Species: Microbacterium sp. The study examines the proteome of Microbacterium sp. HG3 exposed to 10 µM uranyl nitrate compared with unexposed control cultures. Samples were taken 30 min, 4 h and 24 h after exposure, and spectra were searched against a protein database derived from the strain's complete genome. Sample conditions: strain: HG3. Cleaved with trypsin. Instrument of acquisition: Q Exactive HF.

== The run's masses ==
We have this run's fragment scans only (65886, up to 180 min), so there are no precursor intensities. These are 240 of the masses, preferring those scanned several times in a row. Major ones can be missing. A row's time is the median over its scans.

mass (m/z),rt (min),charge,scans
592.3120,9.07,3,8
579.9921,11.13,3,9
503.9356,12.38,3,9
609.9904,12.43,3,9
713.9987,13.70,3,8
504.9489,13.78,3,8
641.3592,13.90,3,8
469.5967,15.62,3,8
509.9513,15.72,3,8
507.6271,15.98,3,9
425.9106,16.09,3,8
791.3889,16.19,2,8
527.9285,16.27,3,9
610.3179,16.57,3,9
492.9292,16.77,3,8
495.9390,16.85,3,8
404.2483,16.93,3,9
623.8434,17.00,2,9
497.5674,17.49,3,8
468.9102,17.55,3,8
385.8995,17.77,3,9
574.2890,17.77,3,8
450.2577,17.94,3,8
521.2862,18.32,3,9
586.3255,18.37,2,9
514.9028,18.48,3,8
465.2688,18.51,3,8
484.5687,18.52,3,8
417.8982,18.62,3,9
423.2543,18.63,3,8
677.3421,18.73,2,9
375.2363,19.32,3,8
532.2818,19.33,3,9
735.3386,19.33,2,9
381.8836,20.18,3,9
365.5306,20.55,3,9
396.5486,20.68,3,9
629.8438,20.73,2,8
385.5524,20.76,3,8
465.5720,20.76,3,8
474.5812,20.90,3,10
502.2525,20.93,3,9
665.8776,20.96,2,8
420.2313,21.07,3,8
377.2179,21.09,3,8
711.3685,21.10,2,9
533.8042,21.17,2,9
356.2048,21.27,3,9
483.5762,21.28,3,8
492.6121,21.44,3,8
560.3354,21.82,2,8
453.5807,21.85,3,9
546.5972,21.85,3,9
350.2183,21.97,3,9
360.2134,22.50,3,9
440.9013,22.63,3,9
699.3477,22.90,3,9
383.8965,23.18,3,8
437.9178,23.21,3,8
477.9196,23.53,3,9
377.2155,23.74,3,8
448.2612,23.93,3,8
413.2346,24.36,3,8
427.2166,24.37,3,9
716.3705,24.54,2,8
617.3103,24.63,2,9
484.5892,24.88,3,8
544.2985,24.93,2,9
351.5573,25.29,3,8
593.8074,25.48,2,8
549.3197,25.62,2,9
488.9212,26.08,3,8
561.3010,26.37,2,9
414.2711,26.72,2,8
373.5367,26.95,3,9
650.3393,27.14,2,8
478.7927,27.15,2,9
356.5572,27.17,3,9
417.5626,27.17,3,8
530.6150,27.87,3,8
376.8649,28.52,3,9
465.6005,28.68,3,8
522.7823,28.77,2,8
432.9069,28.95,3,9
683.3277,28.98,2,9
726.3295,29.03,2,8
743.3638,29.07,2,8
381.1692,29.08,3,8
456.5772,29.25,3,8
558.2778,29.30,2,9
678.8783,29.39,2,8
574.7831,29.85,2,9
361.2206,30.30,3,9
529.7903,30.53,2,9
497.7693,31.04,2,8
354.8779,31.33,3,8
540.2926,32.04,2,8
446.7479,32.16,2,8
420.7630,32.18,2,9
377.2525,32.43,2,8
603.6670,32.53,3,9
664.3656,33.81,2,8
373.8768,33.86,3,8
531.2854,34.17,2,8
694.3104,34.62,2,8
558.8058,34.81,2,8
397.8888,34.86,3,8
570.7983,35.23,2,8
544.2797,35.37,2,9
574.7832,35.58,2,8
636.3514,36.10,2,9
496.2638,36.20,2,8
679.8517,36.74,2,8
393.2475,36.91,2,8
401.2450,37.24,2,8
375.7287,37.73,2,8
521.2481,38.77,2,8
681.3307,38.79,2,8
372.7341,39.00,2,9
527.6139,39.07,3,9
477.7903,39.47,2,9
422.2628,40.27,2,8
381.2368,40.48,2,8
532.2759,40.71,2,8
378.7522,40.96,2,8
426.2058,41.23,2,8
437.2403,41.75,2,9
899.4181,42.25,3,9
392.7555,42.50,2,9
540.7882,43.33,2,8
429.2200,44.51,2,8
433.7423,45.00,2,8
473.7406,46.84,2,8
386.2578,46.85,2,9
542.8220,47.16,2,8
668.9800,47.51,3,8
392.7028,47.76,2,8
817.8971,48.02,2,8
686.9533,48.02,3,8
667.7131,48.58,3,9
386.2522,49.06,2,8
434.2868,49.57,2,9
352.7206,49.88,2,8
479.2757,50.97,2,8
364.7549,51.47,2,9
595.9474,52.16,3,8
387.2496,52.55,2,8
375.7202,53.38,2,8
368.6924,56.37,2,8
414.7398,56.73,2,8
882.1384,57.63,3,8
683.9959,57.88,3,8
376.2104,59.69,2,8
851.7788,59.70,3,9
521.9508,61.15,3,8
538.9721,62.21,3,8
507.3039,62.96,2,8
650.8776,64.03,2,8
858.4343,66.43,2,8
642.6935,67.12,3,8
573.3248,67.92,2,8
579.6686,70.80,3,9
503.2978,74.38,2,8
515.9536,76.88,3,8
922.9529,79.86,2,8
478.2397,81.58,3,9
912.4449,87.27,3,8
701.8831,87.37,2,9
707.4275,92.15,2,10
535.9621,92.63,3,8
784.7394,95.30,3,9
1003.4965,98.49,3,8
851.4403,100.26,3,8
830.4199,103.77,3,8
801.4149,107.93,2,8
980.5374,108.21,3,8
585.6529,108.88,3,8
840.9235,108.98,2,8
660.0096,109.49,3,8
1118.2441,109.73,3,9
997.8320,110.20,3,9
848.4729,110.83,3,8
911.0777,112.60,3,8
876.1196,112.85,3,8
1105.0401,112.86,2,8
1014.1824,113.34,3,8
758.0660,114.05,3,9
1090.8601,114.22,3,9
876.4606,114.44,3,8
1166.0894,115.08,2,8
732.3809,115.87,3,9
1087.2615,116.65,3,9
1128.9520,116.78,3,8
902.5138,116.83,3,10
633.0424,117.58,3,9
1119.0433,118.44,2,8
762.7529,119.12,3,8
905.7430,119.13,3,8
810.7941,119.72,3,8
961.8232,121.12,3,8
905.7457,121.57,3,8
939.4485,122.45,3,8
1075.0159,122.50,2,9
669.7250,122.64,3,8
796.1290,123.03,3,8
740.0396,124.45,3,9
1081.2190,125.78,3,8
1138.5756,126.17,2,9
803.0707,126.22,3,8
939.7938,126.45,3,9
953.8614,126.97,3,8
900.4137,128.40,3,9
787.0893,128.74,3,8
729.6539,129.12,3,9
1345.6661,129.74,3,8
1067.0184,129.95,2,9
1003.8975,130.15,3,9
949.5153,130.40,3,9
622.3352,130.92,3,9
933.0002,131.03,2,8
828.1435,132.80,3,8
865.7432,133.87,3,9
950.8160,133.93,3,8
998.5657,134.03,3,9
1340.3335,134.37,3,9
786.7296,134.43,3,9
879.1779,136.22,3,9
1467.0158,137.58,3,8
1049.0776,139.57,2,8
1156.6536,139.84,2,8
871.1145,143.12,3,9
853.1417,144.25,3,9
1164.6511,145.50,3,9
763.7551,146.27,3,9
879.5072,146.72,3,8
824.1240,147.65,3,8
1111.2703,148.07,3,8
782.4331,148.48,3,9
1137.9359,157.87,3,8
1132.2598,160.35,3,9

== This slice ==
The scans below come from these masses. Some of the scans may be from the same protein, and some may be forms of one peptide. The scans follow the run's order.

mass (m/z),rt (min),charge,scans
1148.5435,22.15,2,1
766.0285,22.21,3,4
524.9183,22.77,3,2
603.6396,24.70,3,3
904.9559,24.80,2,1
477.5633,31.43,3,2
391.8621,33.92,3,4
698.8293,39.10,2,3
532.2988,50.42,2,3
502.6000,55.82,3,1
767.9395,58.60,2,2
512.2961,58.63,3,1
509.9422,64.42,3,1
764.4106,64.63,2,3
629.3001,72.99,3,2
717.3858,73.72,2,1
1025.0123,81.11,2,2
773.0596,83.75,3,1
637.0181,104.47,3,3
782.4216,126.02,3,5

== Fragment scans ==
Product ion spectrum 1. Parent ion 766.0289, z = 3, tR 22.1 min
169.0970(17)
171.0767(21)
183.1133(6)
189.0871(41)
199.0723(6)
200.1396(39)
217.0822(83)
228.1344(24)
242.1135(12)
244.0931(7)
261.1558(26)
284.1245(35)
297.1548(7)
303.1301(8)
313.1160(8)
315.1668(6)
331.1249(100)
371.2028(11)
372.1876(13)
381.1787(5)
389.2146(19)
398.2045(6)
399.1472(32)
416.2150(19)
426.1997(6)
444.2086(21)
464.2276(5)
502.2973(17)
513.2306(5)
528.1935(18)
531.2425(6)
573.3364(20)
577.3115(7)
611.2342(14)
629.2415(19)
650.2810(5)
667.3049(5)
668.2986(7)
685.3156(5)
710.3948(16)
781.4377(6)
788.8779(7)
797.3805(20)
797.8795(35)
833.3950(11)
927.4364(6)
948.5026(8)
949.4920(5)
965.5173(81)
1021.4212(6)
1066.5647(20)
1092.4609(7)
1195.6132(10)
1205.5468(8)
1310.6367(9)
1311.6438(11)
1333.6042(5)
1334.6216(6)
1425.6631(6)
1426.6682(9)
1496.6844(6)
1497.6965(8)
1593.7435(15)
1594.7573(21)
Interpreted peaks: y2 (261.1558), y3 (389.2146), y4 (502.2973), y5 (573.3364), y6 (710.3948), y7 (781.4377), y9 (965.5173), y10 (1066.5647), y11 (1195.6132), y12 (1310.6367), y13 (1425.6631), y15 (1593.7435), y15 2+ (797.3805), b2 (217.0822), b3 (331.1249), b4 (444.2086), b5 (531.2425), y3-H2O (371.2028), y3-NH3 (372.1876), b2-H2O (199.0723), b3-H2O (313.1160), b4-H2O (426.1997), b5-H2O (513.2306), b7-H2O (685.3156), a2 (189.0871), a3 (303.1301), a4 (416.2150), int. AP (169.0970), int. NL-CO (200.1396), int. NL (228.1344), int. EN (244.0931), int. PAD (284.1245), int. NLS-H2O (297.1548), int. NLS (315.1668), int. PSAHA (464.2276), int. PADDE (528.1935), int. PSAHAI (577.3115), int. PADDET (629.2415), y15 2+ isotope (797.8795), y12 isotope (1311.6438), y13 isotope (1426.6682), y15 isotope (1594.7573)
Proposed peptide: SENLSTAPADDETPSAHAIQNK
Match probability: 0.99

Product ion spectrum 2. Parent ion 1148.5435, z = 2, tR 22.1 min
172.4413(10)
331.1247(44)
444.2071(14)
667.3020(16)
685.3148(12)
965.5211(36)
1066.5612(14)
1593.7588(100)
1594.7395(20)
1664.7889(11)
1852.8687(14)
The same neutral mass as scan 1, in a different charge state and at about the same time. Recurring here: that scan's b3, b4, y9, y10 and y15.
Interpreted peaks: y9 (965.5211), y10 (1066.5612), y15 (1593.7588), y16 (1664.7889), y18 (1852.8687), b3 (331.1247), b4 (444.2071), b7-H2O (685.3148)
Proposed peptide: SENLSTAPADDETPSAHAIQNK
Match probability: 0.90

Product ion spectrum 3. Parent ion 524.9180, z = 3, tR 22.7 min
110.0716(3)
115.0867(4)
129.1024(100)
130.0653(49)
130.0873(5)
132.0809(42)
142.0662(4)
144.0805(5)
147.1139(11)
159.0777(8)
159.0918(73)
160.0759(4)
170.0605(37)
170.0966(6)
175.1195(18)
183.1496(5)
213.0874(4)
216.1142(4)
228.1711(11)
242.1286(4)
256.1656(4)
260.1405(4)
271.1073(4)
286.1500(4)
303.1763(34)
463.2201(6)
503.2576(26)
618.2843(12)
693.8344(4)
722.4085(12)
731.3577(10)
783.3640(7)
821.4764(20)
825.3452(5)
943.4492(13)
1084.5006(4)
Interpreted peaks: y1 (175.1195), y2 (303.1763), y4 (503.2576), y5 (618.2843), y8 (943.4492), y12 2+ (693.8344), y2-NH3 (286.1500), y8-H2O 2+ (463.2201), b7-NH3 (825.3452), a2 (260.1405), imm(W) (159.0918)
Proposed peptide: WTGERPDLDAEQR
Match probability: 0.99

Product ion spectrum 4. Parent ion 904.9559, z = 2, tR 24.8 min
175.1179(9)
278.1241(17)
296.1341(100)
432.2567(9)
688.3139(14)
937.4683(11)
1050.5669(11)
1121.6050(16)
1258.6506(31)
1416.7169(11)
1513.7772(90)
Interpreted peaks: y1 (175.1179), y4 (432.2567), y8 (937.4683), y9 (1050.5669), y10 (1121.6050), y11 (1258.6506), y13 (1416.7169), y14 (1513.7772), b3 (296.1341), b7 (688.3139), b3-H2O (278.1241)
Proposed peptide: SAHPSAHALNYVEAVSR
Match probability: 0.99

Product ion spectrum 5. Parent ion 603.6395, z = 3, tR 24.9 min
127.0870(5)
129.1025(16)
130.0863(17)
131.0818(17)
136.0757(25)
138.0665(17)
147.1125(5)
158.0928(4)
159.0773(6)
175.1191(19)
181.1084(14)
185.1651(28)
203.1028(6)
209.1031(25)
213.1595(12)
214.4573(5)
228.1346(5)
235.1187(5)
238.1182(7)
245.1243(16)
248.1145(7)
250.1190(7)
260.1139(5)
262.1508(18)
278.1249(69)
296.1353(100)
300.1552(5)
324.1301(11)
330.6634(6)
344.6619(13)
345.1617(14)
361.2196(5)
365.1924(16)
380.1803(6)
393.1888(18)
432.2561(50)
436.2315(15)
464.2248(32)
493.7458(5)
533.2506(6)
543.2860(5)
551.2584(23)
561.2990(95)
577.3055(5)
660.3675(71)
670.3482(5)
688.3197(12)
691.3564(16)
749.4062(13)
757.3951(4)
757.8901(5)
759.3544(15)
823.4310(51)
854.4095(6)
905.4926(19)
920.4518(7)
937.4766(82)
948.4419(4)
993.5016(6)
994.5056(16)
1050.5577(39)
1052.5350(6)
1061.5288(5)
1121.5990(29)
Same neutral mass as scan 4, in a different charge state and at about the same time. The peaks in common include that scan's b3, b7, y1, y4, y8, y9 and y10.
Interpreted peaks: y1 (175.1191), y2 (262.1508), y3 (361.2196), y4 (432.2561), y5 (561.2990), y6 (660.3675), y7 (823.4310), y8 (937.4766), y9 (1050.5577), y10 (1121.5990), y14 2+ (757.3951), b2 (159.0773), b3 (296.1353), b4 (393.1888), b6 (551.2584), b7 (688.3197), b7 2+ (344.6619), b8 (759.3544), b8 2+ (380.1803), b10 2+ (493.7458), y1-NH3 (158.0928), y2-NH3 (245.1243), y5-H2O (543.2860), y8-NH3 (920.4518), b3-H2O (278.1249), b6-H2O (533.2506), a2 (131.0818), a4 (365.1924), int. AH-CO (181.1084), int. AH (209.1031), int. LN (228.1346), int. HP (235.1187), int. VEA (300.1552), int. HALN (436.2315), int. PSAHA (464.2248), int. PSAHAL (577.3055), imm(Y) (136.0757), y14 2+ isotope (757.8901)
Proposed peptide: SAHPSAHALNYVEAVSR
Match probability: 0.99

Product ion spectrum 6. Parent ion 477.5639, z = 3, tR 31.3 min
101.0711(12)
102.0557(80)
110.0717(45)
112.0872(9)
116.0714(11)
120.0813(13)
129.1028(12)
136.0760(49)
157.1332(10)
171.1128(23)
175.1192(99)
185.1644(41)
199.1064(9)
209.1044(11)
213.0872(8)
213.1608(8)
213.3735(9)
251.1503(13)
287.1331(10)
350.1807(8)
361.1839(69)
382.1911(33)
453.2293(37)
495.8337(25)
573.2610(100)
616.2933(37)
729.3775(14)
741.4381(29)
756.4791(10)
Interpreted peaks: y1 (175.1192), y3 (361.1839), y5 (573.2610), y5 2+ (287.1331), b3 (382.1911), b4 (453.2293), b5 (616.2933), b6 (729.3775), int. HA (209.1044), int. PD (213.0872), int. LH (251.1503), imm(E) (102.0557), imm(H) (110.0717), imm(R-NH3) (112.0872), imm(Y) (136.0760)
Proposed peptide: MLHAYLEPDADR
Match probability: 0.99

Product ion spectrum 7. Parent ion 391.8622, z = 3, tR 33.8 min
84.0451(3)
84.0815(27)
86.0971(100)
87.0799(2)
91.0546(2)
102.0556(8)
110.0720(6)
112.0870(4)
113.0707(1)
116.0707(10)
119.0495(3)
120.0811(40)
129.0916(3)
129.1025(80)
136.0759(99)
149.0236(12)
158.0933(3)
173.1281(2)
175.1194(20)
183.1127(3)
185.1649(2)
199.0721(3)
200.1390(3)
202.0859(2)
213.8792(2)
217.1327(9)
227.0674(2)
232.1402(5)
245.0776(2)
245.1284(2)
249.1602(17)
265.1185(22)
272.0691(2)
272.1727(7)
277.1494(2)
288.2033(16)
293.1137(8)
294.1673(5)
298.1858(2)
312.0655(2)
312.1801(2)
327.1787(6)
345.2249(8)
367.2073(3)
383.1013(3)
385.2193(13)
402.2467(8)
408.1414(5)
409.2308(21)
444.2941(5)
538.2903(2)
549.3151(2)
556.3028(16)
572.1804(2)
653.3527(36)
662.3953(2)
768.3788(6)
Interpreted peaks: y1 (116.0707), y2 (272.1727), y3 (409.2308), y4 (556.3028), y5 (653.3527), y5 2+ (327.1787), y6 (768.3788), y4-H2O (538.2903), a2 (249.1602), int. PF-CO (217.1327), int. ED-H2O (227.0674), int. ED (245.0776), int. PF (245.1284), int. YE-CO (265.1185), int. YE (293.1137), int. HR (294.1673), int. YED (408.1414), imm(E-H2O) (84.0451), imm(L/I) (86.0971), imm(E) (102.0556), imm(H) (110.0720), imm(R-NH3) (112.0870), imm(F) (120.0811), imm(Y) (136.0759)
Proposed peptide: LYEDPFHRP
Match probability: 0.99

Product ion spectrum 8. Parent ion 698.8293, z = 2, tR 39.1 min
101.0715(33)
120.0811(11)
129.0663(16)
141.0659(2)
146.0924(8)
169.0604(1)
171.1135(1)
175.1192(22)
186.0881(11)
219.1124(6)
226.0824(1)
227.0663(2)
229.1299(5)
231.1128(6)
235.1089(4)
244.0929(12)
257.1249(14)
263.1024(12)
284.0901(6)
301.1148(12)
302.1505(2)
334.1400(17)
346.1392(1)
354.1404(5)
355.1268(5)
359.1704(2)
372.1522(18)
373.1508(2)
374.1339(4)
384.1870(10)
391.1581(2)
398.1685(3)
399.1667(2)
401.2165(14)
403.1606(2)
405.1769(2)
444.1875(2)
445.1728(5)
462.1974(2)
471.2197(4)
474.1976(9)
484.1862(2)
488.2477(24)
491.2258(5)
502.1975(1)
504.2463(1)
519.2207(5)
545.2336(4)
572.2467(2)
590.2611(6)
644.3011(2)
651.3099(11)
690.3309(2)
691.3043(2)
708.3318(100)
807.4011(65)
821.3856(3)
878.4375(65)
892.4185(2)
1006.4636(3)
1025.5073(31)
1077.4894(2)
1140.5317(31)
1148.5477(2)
Interpreted peaks: y1 (175.1192), y3 (401.2165), y4 (488.2477), y5 (651.3099), y6 (708.3318), y7 (807.4011), y8 (878.4375), y9 (1025.5073), y10 (1140.5317), b2 (129.0663), b3 (257.1249), b4 (372.1522), b5 (519.2207), b6 (590.2611), y3-NH3 (384.1870), y4-NH3 (471.2197), y6-NH3 (691.3043), y9-H2O 2+ (504.2463), b4-H2O (354.1404), b4-NH3 (355.1268), b5-NH3 (502.1975), b6-H2O (572.2467), a2 (101.0715), a3 (229.1299), a5 (491.2258), int. AV (171.1135), int. GQ (186.0881), int. FA (219.1124), int. DF-CO (235.1089), int. QD (244.0929), int. DF (263.1024), int. GQD (301.1148), int. DFA (334.1400), int. GYSP (405.1769), int. QDFA (462.1974), imm(F) (120.0811)
Proposed peptide: AGQDFAVGYSPER
Match probability: 0.99

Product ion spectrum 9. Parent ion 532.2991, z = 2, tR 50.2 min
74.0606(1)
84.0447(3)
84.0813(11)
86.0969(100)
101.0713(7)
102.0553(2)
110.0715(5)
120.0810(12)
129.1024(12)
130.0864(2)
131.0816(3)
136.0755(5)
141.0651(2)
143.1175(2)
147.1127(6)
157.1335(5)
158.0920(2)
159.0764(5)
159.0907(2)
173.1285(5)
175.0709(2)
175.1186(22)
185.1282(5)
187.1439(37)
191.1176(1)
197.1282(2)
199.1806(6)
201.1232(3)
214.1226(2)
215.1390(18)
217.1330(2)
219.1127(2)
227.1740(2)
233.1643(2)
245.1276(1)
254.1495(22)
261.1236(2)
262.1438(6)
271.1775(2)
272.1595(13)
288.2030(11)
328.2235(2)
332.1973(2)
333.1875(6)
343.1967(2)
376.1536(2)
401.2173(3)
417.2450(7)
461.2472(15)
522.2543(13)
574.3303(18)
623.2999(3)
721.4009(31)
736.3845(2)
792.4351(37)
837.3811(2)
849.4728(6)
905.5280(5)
Interpreted peaks: y1 (175.1186), y3 (333.1875), y4 (461.2472), y5 (574.3303), y6 (721.4009), y7 (792.4351), y8 (905.5280), b2 (159.0764), b3 (272.1595), b4 (343.1967), y1-NH3 (158.0920), y2-NH3 (245.1276), b2-H2O (141.0651), b3-H2O (254.1495), a2 (131.0816), int. IA-CO (157.1335), int. SI-CO (173.1285), int. IA (185.1282), int. AF-CO (191.1176), int. SI (201.1232), int. AF (219.1127), int. IAF (332.1973), imm(Q-NH3) (84.0447), imm(L/I) (86.0969), imm(Q) (101.0713), imm(F) (120.0810)
Proposed peptide: ASIAFLQASR
Match probability: 0.99
Source protein: AAA family ATPase (NMQ05_00415, A0ACD4BB43, Microbacterium maritypicum)

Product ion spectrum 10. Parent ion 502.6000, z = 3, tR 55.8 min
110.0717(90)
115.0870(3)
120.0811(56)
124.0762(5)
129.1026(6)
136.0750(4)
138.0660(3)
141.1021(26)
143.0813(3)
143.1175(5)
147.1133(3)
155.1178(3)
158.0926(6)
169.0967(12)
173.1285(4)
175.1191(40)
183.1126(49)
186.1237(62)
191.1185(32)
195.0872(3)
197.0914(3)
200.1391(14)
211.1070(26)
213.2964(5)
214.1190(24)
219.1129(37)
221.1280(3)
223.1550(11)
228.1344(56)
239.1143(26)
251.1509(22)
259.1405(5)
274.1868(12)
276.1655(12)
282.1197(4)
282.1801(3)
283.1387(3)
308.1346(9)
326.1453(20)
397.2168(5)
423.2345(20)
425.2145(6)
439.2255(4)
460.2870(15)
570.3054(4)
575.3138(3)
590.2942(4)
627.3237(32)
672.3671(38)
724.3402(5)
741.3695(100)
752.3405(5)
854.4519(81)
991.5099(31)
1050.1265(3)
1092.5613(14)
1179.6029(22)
Interpreted peaks: y1 (175.1191), y2 (276.1655), y3 (423.2345), y4 (570.3054), y5 (627.3237), y6 (741.3695), y7 (854.4519), y8 (991.5099), y9 (1092.5613), y10 (1179.6029), y10 2+ (590.2942), b2 (228.1344), y1-NH3 (158.0926), y2-NH3 (259.1405), y6-NH3 (724.3402), b2-NH3 (211.1070), a2 (200.1391), int. NV-CO (186.1237), int. NV (214.1190), int. HL-CO (223.1550), int. TH (239.1143), int. HL (251.1509), int. STH-H2O (308.1346), int. STH (326.1453), int. VSTH (425.2145), imm(H) (110.0717), imm(F) (120.0811)
Proposed peptide: INVSTHLNGFFTR
Match probability: 0.99
Source protein: Class II fructose-bisphosphate aldolase (NMQ05_00595, A0ACD4B6E3, Microbacterium maritypicum)

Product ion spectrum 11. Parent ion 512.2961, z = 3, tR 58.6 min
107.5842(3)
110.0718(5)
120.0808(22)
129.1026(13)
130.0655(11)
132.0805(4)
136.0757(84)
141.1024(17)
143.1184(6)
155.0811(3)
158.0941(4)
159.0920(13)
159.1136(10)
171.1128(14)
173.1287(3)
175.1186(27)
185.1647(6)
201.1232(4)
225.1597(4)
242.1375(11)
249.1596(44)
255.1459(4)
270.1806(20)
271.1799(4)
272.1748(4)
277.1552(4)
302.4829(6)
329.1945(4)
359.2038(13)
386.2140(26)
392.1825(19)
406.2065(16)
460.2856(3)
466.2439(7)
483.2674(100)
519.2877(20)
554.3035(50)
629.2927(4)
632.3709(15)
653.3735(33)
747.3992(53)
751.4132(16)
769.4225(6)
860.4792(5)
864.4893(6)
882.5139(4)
Interpreted peaks: y1 (175.1186), y2 (272.1748), y3 (329.1945), y4 (386.2140), y5 (483.2674), y5 2+ (242.1375), y6 (554.3035), y7 (653.3735), b2 (171.1128), b3 (270.1806), b10 (769.4225), b11 (882.5139), y1-NH3 (158.0941), y2-NH3 (255.1459), y5-NH3 (466.2439), b10-H2O (751.4132), b11-H2O (864.4893), a2 (143.1184), int. PG (155.0811), int. SL-CO (173.1287), int. SL (201.1232)
Proposed peptide: LGVIGGAGGSLVAPGGPR
Match probability: 0.99

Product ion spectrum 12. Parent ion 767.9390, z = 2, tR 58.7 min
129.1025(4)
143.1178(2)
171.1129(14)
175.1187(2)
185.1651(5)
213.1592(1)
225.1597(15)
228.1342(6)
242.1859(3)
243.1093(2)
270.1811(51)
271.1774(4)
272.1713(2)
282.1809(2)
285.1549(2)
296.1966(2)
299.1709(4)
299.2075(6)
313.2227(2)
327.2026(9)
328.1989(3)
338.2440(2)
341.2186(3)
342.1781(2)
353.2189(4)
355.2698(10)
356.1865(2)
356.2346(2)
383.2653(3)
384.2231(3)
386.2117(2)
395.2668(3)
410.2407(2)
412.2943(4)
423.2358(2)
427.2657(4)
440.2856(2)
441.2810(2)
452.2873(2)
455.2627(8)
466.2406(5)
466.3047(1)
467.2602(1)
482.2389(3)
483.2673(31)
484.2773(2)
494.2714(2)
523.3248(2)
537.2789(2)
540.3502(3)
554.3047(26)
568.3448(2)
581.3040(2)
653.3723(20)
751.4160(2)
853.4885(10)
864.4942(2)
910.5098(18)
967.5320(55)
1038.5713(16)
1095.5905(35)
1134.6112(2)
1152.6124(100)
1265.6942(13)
The same neutral mass as scan 11, in a different charge state and at about the same time. Recurring here: that scan's b2, b3, y1, y2, y4, y5, y6 and y7.
Interpreted peaks: y1 (175.1187), y2 (272.1713), y4 (386.2117), y5 (483.2673), y6 (554.3047), y7 (653.3723), y9 (853.4885), y10 (910.5098), y11 (967.5320), y12 (1038.5713), y13 (1095.5905), y14 (1152.6124), y15 (1265.6942), b2 (171.1129), b3 (270.1811), b4 (383.2653), b5 (440.2856), b7 (568.3448), y5-NH3 (466.2406), y6-NH3 (537.2789), y14-H2O (1134.6112), b10-H2O (751.4160), b11-H2O (864.4942), a2 (143.1178), a3 (242.1859), a4 (355.2698), a5 (412.2943), a7 (540.3502), int. VI-CO (185.1651), int. VI (213.1592), int. IGG (228.1342), int. GGAG (243.1093), int. IGGA (299.1709), int. GVIG (327.2026)
Proposed peptide: LGVIGGAGGSLVAPGGPR
Match probability: 0.99

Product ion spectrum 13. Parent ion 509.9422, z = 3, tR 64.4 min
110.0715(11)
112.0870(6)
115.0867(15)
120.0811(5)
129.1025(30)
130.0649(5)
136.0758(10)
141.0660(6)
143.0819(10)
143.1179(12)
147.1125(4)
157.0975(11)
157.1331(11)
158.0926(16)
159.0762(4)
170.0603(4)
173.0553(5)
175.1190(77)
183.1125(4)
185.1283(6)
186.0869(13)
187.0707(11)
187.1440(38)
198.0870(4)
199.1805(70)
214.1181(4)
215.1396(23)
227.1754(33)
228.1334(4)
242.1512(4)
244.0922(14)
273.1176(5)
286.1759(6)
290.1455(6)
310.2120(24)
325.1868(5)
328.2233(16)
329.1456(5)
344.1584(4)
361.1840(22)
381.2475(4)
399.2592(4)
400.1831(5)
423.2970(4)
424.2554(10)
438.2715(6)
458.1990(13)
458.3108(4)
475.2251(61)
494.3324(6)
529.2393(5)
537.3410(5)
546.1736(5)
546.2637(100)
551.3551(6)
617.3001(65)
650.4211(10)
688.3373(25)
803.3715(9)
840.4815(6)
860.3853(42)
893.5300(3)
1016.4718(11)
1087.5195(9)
Interpreted peaks: y1 (175.1190), y2 (290.1455), y3 (361.1840), y4 (475.2251), y5 (546.2637), y6 (617.3001), y7 (688.3373), y8 (803.3715), y9 (860.3853), y11 (1016.4718), y12 (1087.5195), b2 (227.1754), b3 (328.2233), b9 (840.4815), y1-NH3 (158.0926), y2-NH3 (273.1176), y3-NH3 (344.1584), y4-NH3 (458.1990), y5-NH3 (529.2393), b3-H2O (310.2120), b4-H2O (423.2970), b5-H2O (494.3324), b6-H2O (551.3551), b7-H2O (650.4211), a2 (199.1805), int. AA-CO (115.0867), int. GV-CO (129.1025), int. AA (143.0819), int. GV (157.0975), int. LA-CO (157.1331), int. DA-CO (159.0762), int. GD (173.0553), int. LA (185.1283), int. AN (186.0869), int. DA (187.0707), int. LT-CO (187.1440), int. GVG (214.1181), int. LT (215.1396), int. AGV (228.1334), int. LAG (242.1512), int. GDA (244.0922), int. TLA (286.1759), int. GVGD (329.1456), int. LTLA (399.2592), imm(R-NH3) (112.0870)
Proposed peptide: LLTLAGVGDAAANADR
Match probability: 0.99

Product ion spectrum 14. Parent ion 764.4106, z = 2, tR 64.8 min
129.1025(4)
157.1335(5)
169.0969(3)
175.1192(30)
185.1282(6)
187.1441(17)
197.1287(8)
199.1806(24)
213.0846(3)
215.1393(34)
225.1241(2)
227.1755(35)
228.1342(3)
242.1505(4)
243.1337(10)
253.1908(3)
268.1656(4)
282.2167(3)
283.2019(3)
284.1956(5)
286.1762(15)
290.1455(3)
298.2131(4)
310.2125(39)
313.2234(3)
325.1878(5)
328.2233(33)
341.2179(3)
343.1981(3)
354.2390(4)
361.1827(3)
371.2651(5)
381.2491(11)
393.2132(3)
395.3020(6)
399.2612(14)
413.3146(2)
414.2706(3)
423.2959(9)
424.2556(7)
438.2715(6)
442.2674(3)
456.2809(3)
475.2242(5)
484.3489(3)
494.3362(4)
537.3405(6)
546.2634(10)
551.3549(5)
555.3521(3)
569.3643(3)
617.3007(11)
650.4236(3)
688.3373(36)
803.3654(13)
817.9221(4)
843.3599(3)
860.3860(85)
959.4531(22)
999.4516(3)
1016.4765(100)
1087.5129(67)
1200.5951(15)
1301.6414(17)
The same neutral mass as scan 13, at another charge and at about the same time. Shared peaks include scan 13's y4, y5, y6, y7, y8, y9, y11 and y12.
Interpreted peaks: y1 (175.1192), y2 (290.1455), y3 (361.1827), y4 (475.2242), y5 (546.2634), y6 (617.3007), y7 (688.3373), y8 (803.3654), y9 (860.3860), y10 (959.4531), y11 (1016.4765), y12 (1087.5129), y13 (1200.5951), y14 (1301.6414), b2 (227.1755), b3 (328.2233), b6 (569.3643), y9-NH3 (843.3599), y11-NH3 (999.4516), b3-H2O (310.2125), b4-H2O (423.2959), b5-H2O (494.3362), b6-H2O (551.3549), b7-H2O (650.4236), a2 (199.1806), int. LA-CO (157.1335), int. LA (185.1282), int. LT-CO (187.1441), int. LT-H2O (197.1287), int. LT (215.1393), int. AGV (228.1342), int. LAG (242.1505), int. TLA-H2O (268.1656), int. TLA (286.1762), int. LAGV (341.2179), int. TLAG (343.1981), int. LTLA (399.2612)
Proposed peptide: LLTLAGVGDAAANADR
Match probability: 0.99

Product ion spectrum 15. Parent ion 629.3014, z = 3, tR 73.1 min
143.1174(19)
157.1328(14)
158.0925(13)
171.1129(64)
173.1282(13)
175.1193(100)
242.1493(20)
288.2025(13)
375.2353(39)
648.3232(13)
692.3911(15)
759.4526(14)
Interpreted peaks: no assignments
Proposed peptide: no confident match

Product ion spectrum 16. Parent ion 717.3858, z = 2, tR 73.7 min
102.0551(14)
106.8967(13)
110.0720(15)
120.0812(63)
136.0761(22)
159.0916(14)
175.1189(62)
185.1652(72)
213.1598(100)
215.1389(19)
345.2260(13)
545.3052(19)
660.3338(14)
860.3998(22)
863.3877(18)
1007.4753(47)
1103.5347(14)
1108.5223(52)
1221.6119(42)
Interpreted peaks: y1 (175.1189), y3 (345.2260), y5 (545.3052), y6 (660.3338), y8 (860.3998), y9 (1007.4753), y10 (1108.5223), y11 (1221.6119), b2 (213.1598), a2 (185.1652), int. LT (215.1389), imm(E) (102.0551), imm(F) (120.0812)
Proposed peptide: VLLTFEADAEGIR
Match probability: 0.99
Source protein: AAA family ATPase (NMQ05_00415, A0ACD4BB43, Microbacterium maritypicum)

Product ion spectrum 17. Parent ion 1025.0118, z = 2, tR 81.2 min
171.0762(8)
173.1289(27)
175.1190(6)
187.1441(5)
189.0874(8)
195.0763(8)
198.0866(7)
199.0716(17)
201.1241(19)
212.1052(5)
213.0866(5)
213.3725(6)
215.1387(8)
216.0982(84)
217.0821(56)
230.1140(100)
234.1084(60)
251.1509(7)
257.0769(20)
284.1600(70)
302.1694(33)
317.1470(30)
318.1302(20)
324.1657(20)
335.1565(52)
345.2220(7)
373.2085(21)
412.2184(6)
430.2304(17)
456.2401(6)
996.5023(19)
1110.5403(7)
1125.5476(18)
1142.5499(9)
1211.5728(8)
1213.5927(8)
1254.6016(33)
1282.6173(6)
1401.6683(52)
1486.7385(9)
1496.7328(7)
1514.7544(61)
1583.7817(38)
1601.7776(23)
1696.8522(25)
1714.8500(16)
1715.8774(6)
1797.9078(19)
Interpreted peaks: y2 (234.1084), y3 (335.1565), b2 (189.0874), b3 (302.1694), b4 (373.2085), b10 (996.5023), b11 (1125.5476), b12 (1254.6016), b13 (1401.6683), b14 (1514.7544), b15 (1601.7776), b16 (1714.8500), y2-H2O (216.0982), y2-NH3 (217.0821), y3-H2O (317.1470), y3-NH3 (318.1302), y4-H2O (430.2304), b2-H2O (171.0762), b3-H2O (284.1600), b5-H2O (456.2401), b14-H2O (1496.7328), b15-H2O (1583.7817), b16-H2O (1696.8522), b17-H2O (1797.9078), int. LS-CO (173.1289), int. TL-CO (187.1441), int. LS (201.1241), int. TQ-H2O (212.1052), int. TL (215.1387), int. TQ (230.1140), int. LH (251.1509)
Proposed peptide: STLATNGTLHEEFLSLTQS
Match probability: 0.98

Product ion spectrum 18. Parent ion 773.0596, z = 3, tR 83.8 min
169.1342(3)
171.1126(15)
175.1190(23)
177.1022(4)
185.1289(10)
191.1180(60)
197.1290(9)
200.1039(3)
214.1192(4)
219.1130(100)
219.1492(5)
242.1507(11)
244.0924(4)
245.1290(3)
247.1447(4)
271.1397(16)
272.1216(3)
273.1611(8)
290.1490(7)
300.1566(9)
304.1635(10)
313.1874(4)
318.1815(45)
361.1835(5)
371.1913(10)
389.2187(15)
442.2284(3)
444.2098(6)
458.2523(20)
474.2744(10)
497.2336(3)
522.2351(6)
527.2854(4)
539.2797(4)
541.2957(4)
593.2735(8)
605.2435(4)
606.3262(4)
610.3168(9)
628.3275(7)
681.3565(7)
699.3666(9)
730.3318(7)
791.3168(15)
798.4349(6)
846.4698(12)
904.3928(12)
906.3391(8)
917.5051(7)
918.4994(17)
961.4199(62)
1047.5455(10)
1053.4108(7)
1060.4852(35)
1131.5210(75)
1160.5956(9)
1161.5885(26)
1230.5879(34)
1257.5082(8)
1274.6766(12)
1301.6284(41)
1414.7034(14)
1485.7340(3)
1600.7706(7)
Interpreted peaks: y1 (175.1190), y2 (290.1490), y4 (522.2351), y5 (593.2735), y6 (730.3318), y8 (904.3928), y9 (961.4199), y10 (1060.4852), y11 (1131.5210), y12 (1230.5879), y13 (1301.6284), y14 (1414.7034), y16 (1600.7706), b2 (219.1130), b3 (318.1815), b4 (389.2187), a2 (191.1180), int. VA (171.1126), int. AL (185.1289), int. FV-CO (219.1492), int. VAA (242.1507), int. FV (247.1447), int. DAL (300.1566), int. DALA (371.1913)
Proposed peptide: AFVAATGVDALAVAVGSSHAMTDR
Match probability: 0.99
Source protein: Class II fructose-bisphosphate aldolase (NMQ05_00595, A0ACD4B6E3, Microbacterium maritypicum)

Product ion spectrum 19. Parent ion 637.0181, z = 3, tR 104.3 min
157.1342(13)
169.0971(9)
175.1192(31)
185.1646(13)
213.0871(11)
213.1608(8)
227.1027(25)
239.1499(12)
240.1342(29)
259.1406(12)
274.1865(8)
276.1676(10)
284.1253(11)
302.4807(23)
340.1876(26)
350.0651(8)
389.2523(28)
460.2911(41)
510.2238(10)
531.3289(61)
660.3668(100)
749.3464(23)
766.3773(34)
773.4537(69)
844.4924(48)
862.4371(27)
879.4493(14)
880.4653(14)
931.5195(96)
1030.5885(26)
Interpreted peaks: y1 (175.1192), y2 (276.1676), y3 (389.2523), y4 (460.2911), y5 (531.3289), y6 (660.3668), y7 (773.4537), y8 (844.4924), y9 (931.5195), y10 (1030.5885), b7 (766.3773), b8 (879.4493), y2-NH3 (259.1406), b2-H2O (239.1499), b2-NH3 (240.1342), b3-NH3 2+ (169.0971), b7-NH3 (749.3464), b8-NH3 (862.4371), int. IV-CO (185.1646), int. PD (213.0871), int. IV (213.1608), int. PE (227.1027), int. PDA (284.1253), int. PEI (340.1876), int. PDAPE (510.2238)
Proposed peptide: QKPDAPEIVSAIEAALTR
Match probability: 0.99
Source protein: Glutathione peroxidase (NMQ05_07955, A0ACD4BAW9, Microbacterium maritypicum)

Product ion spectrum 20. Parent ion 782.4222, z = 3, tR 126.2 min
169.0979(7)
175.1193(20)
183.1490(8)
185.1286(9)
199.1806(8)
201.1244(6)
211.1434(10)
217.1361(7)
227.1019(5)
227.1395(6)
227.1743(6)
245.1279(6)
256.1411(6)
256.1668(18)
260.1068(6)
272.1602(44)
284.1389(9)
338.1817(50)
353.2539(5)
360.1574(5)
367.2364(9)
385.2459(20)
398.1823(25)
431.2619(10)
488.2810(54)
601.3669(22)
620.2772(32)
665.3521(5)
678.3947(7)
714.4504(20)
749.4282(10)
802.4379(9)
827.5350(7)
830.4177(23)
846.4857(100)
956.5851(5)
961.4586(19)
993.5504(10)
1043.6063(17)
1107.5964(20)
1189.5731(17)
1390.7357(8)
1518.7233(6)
Interpreted peaks: y5 (431.2619), y6 (488.2810), y7 (601.3669), y8 (714.4504), y9 (827.5350), y10 (956.5851), y11 (1043.6063), b5 (620.2772), b7 (830.4177), b8 (961.4586), b10 (1189.5731), b13 (1518.7233), y15-H2O 2+ (749.4282), y19-NH3 2+ (993.5504), int. MID (360.1574)
Proposed peptide: ERGYNPIMIDLSELLLGGGGIK
Match probability: 0.99
Probably mixed in: SSLGPLVGIMPWNFPAYQIVR (3+), giving y1 (175.1193), y5 (678.3947), y7 (846.4857), y9 (1107.5964), y11 (1390.7357)

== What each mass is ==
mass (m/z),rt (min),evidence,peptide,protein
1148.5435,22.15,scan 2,SENLSTAPADDETPSAHAIQNK,-
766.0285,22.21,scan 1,SENLSTAPADDETPSAHAIQNK,-
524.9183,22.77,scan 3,WTGERPDLDAEQR,-
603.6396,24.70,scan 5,SAHPSAHALNYVEAVSR,-
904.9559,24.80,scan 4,SAHPSAHALNYVEAVSR,-
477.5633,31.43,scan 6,MLHAYLEPDADR,-
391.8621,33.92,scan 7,LYEDPFHRP,-
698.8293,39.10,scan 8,AGQDFAVGYSPER,-
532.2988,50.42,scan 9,ASIAFLQASR,AAA family ATPase (A0ACD4BB43)
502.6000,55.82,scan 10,INVSTHLNGFFTR,Class II fructose-bisphosphate aldolase (A0ACD4B6E3)
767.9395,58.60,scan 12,LGVIGGAGGSLVAPGGPR,-
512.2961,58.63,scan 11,LGVIGGAGGSLVAPGGPR,-
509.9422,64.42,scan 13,LLTLAGVGDAAANADR,-
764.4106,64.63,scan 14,LLTLAGVGDAAANADR,-
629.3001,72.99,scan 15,unknown,-
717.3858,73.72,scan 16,VLLTFEADAEGIR,AAA family ATPase (A0ACD4BB43)
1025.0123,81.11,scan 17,STLATNGTLHEEFLSLTQS,-
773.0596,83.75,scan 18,AFVAATGVDALAVAVGSSHAMTDR,Class II fructose-bisphosphate aldolase (A0ACD4B6E3)
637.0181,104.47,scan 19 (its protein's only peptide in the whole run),QKPDAPEIVSAIEAALTR,Glutathione peroxidase (A0ACD4BAW9) (rests on one peptide)
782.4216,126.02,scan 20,ERGYNPIMIDLSELLLGGGGIK,-

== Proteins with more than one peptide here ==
- Scans 9 and 16: 2 peptides of AAA family ATPase (NMQ05_00415, A0ACD4BB43, Microbacterium maritypicum). These scans cover residues 257-266 and 294-306 of its 321 residues.
- Scans 10 and 18: 2 peptides of Class II fructose-bisphosphate aldolase (NMQ05_00595, A0ACD4B6E3, Microbacterium maritypicum). These scans cover residues 159-182 and 226-238 of its 284 residues.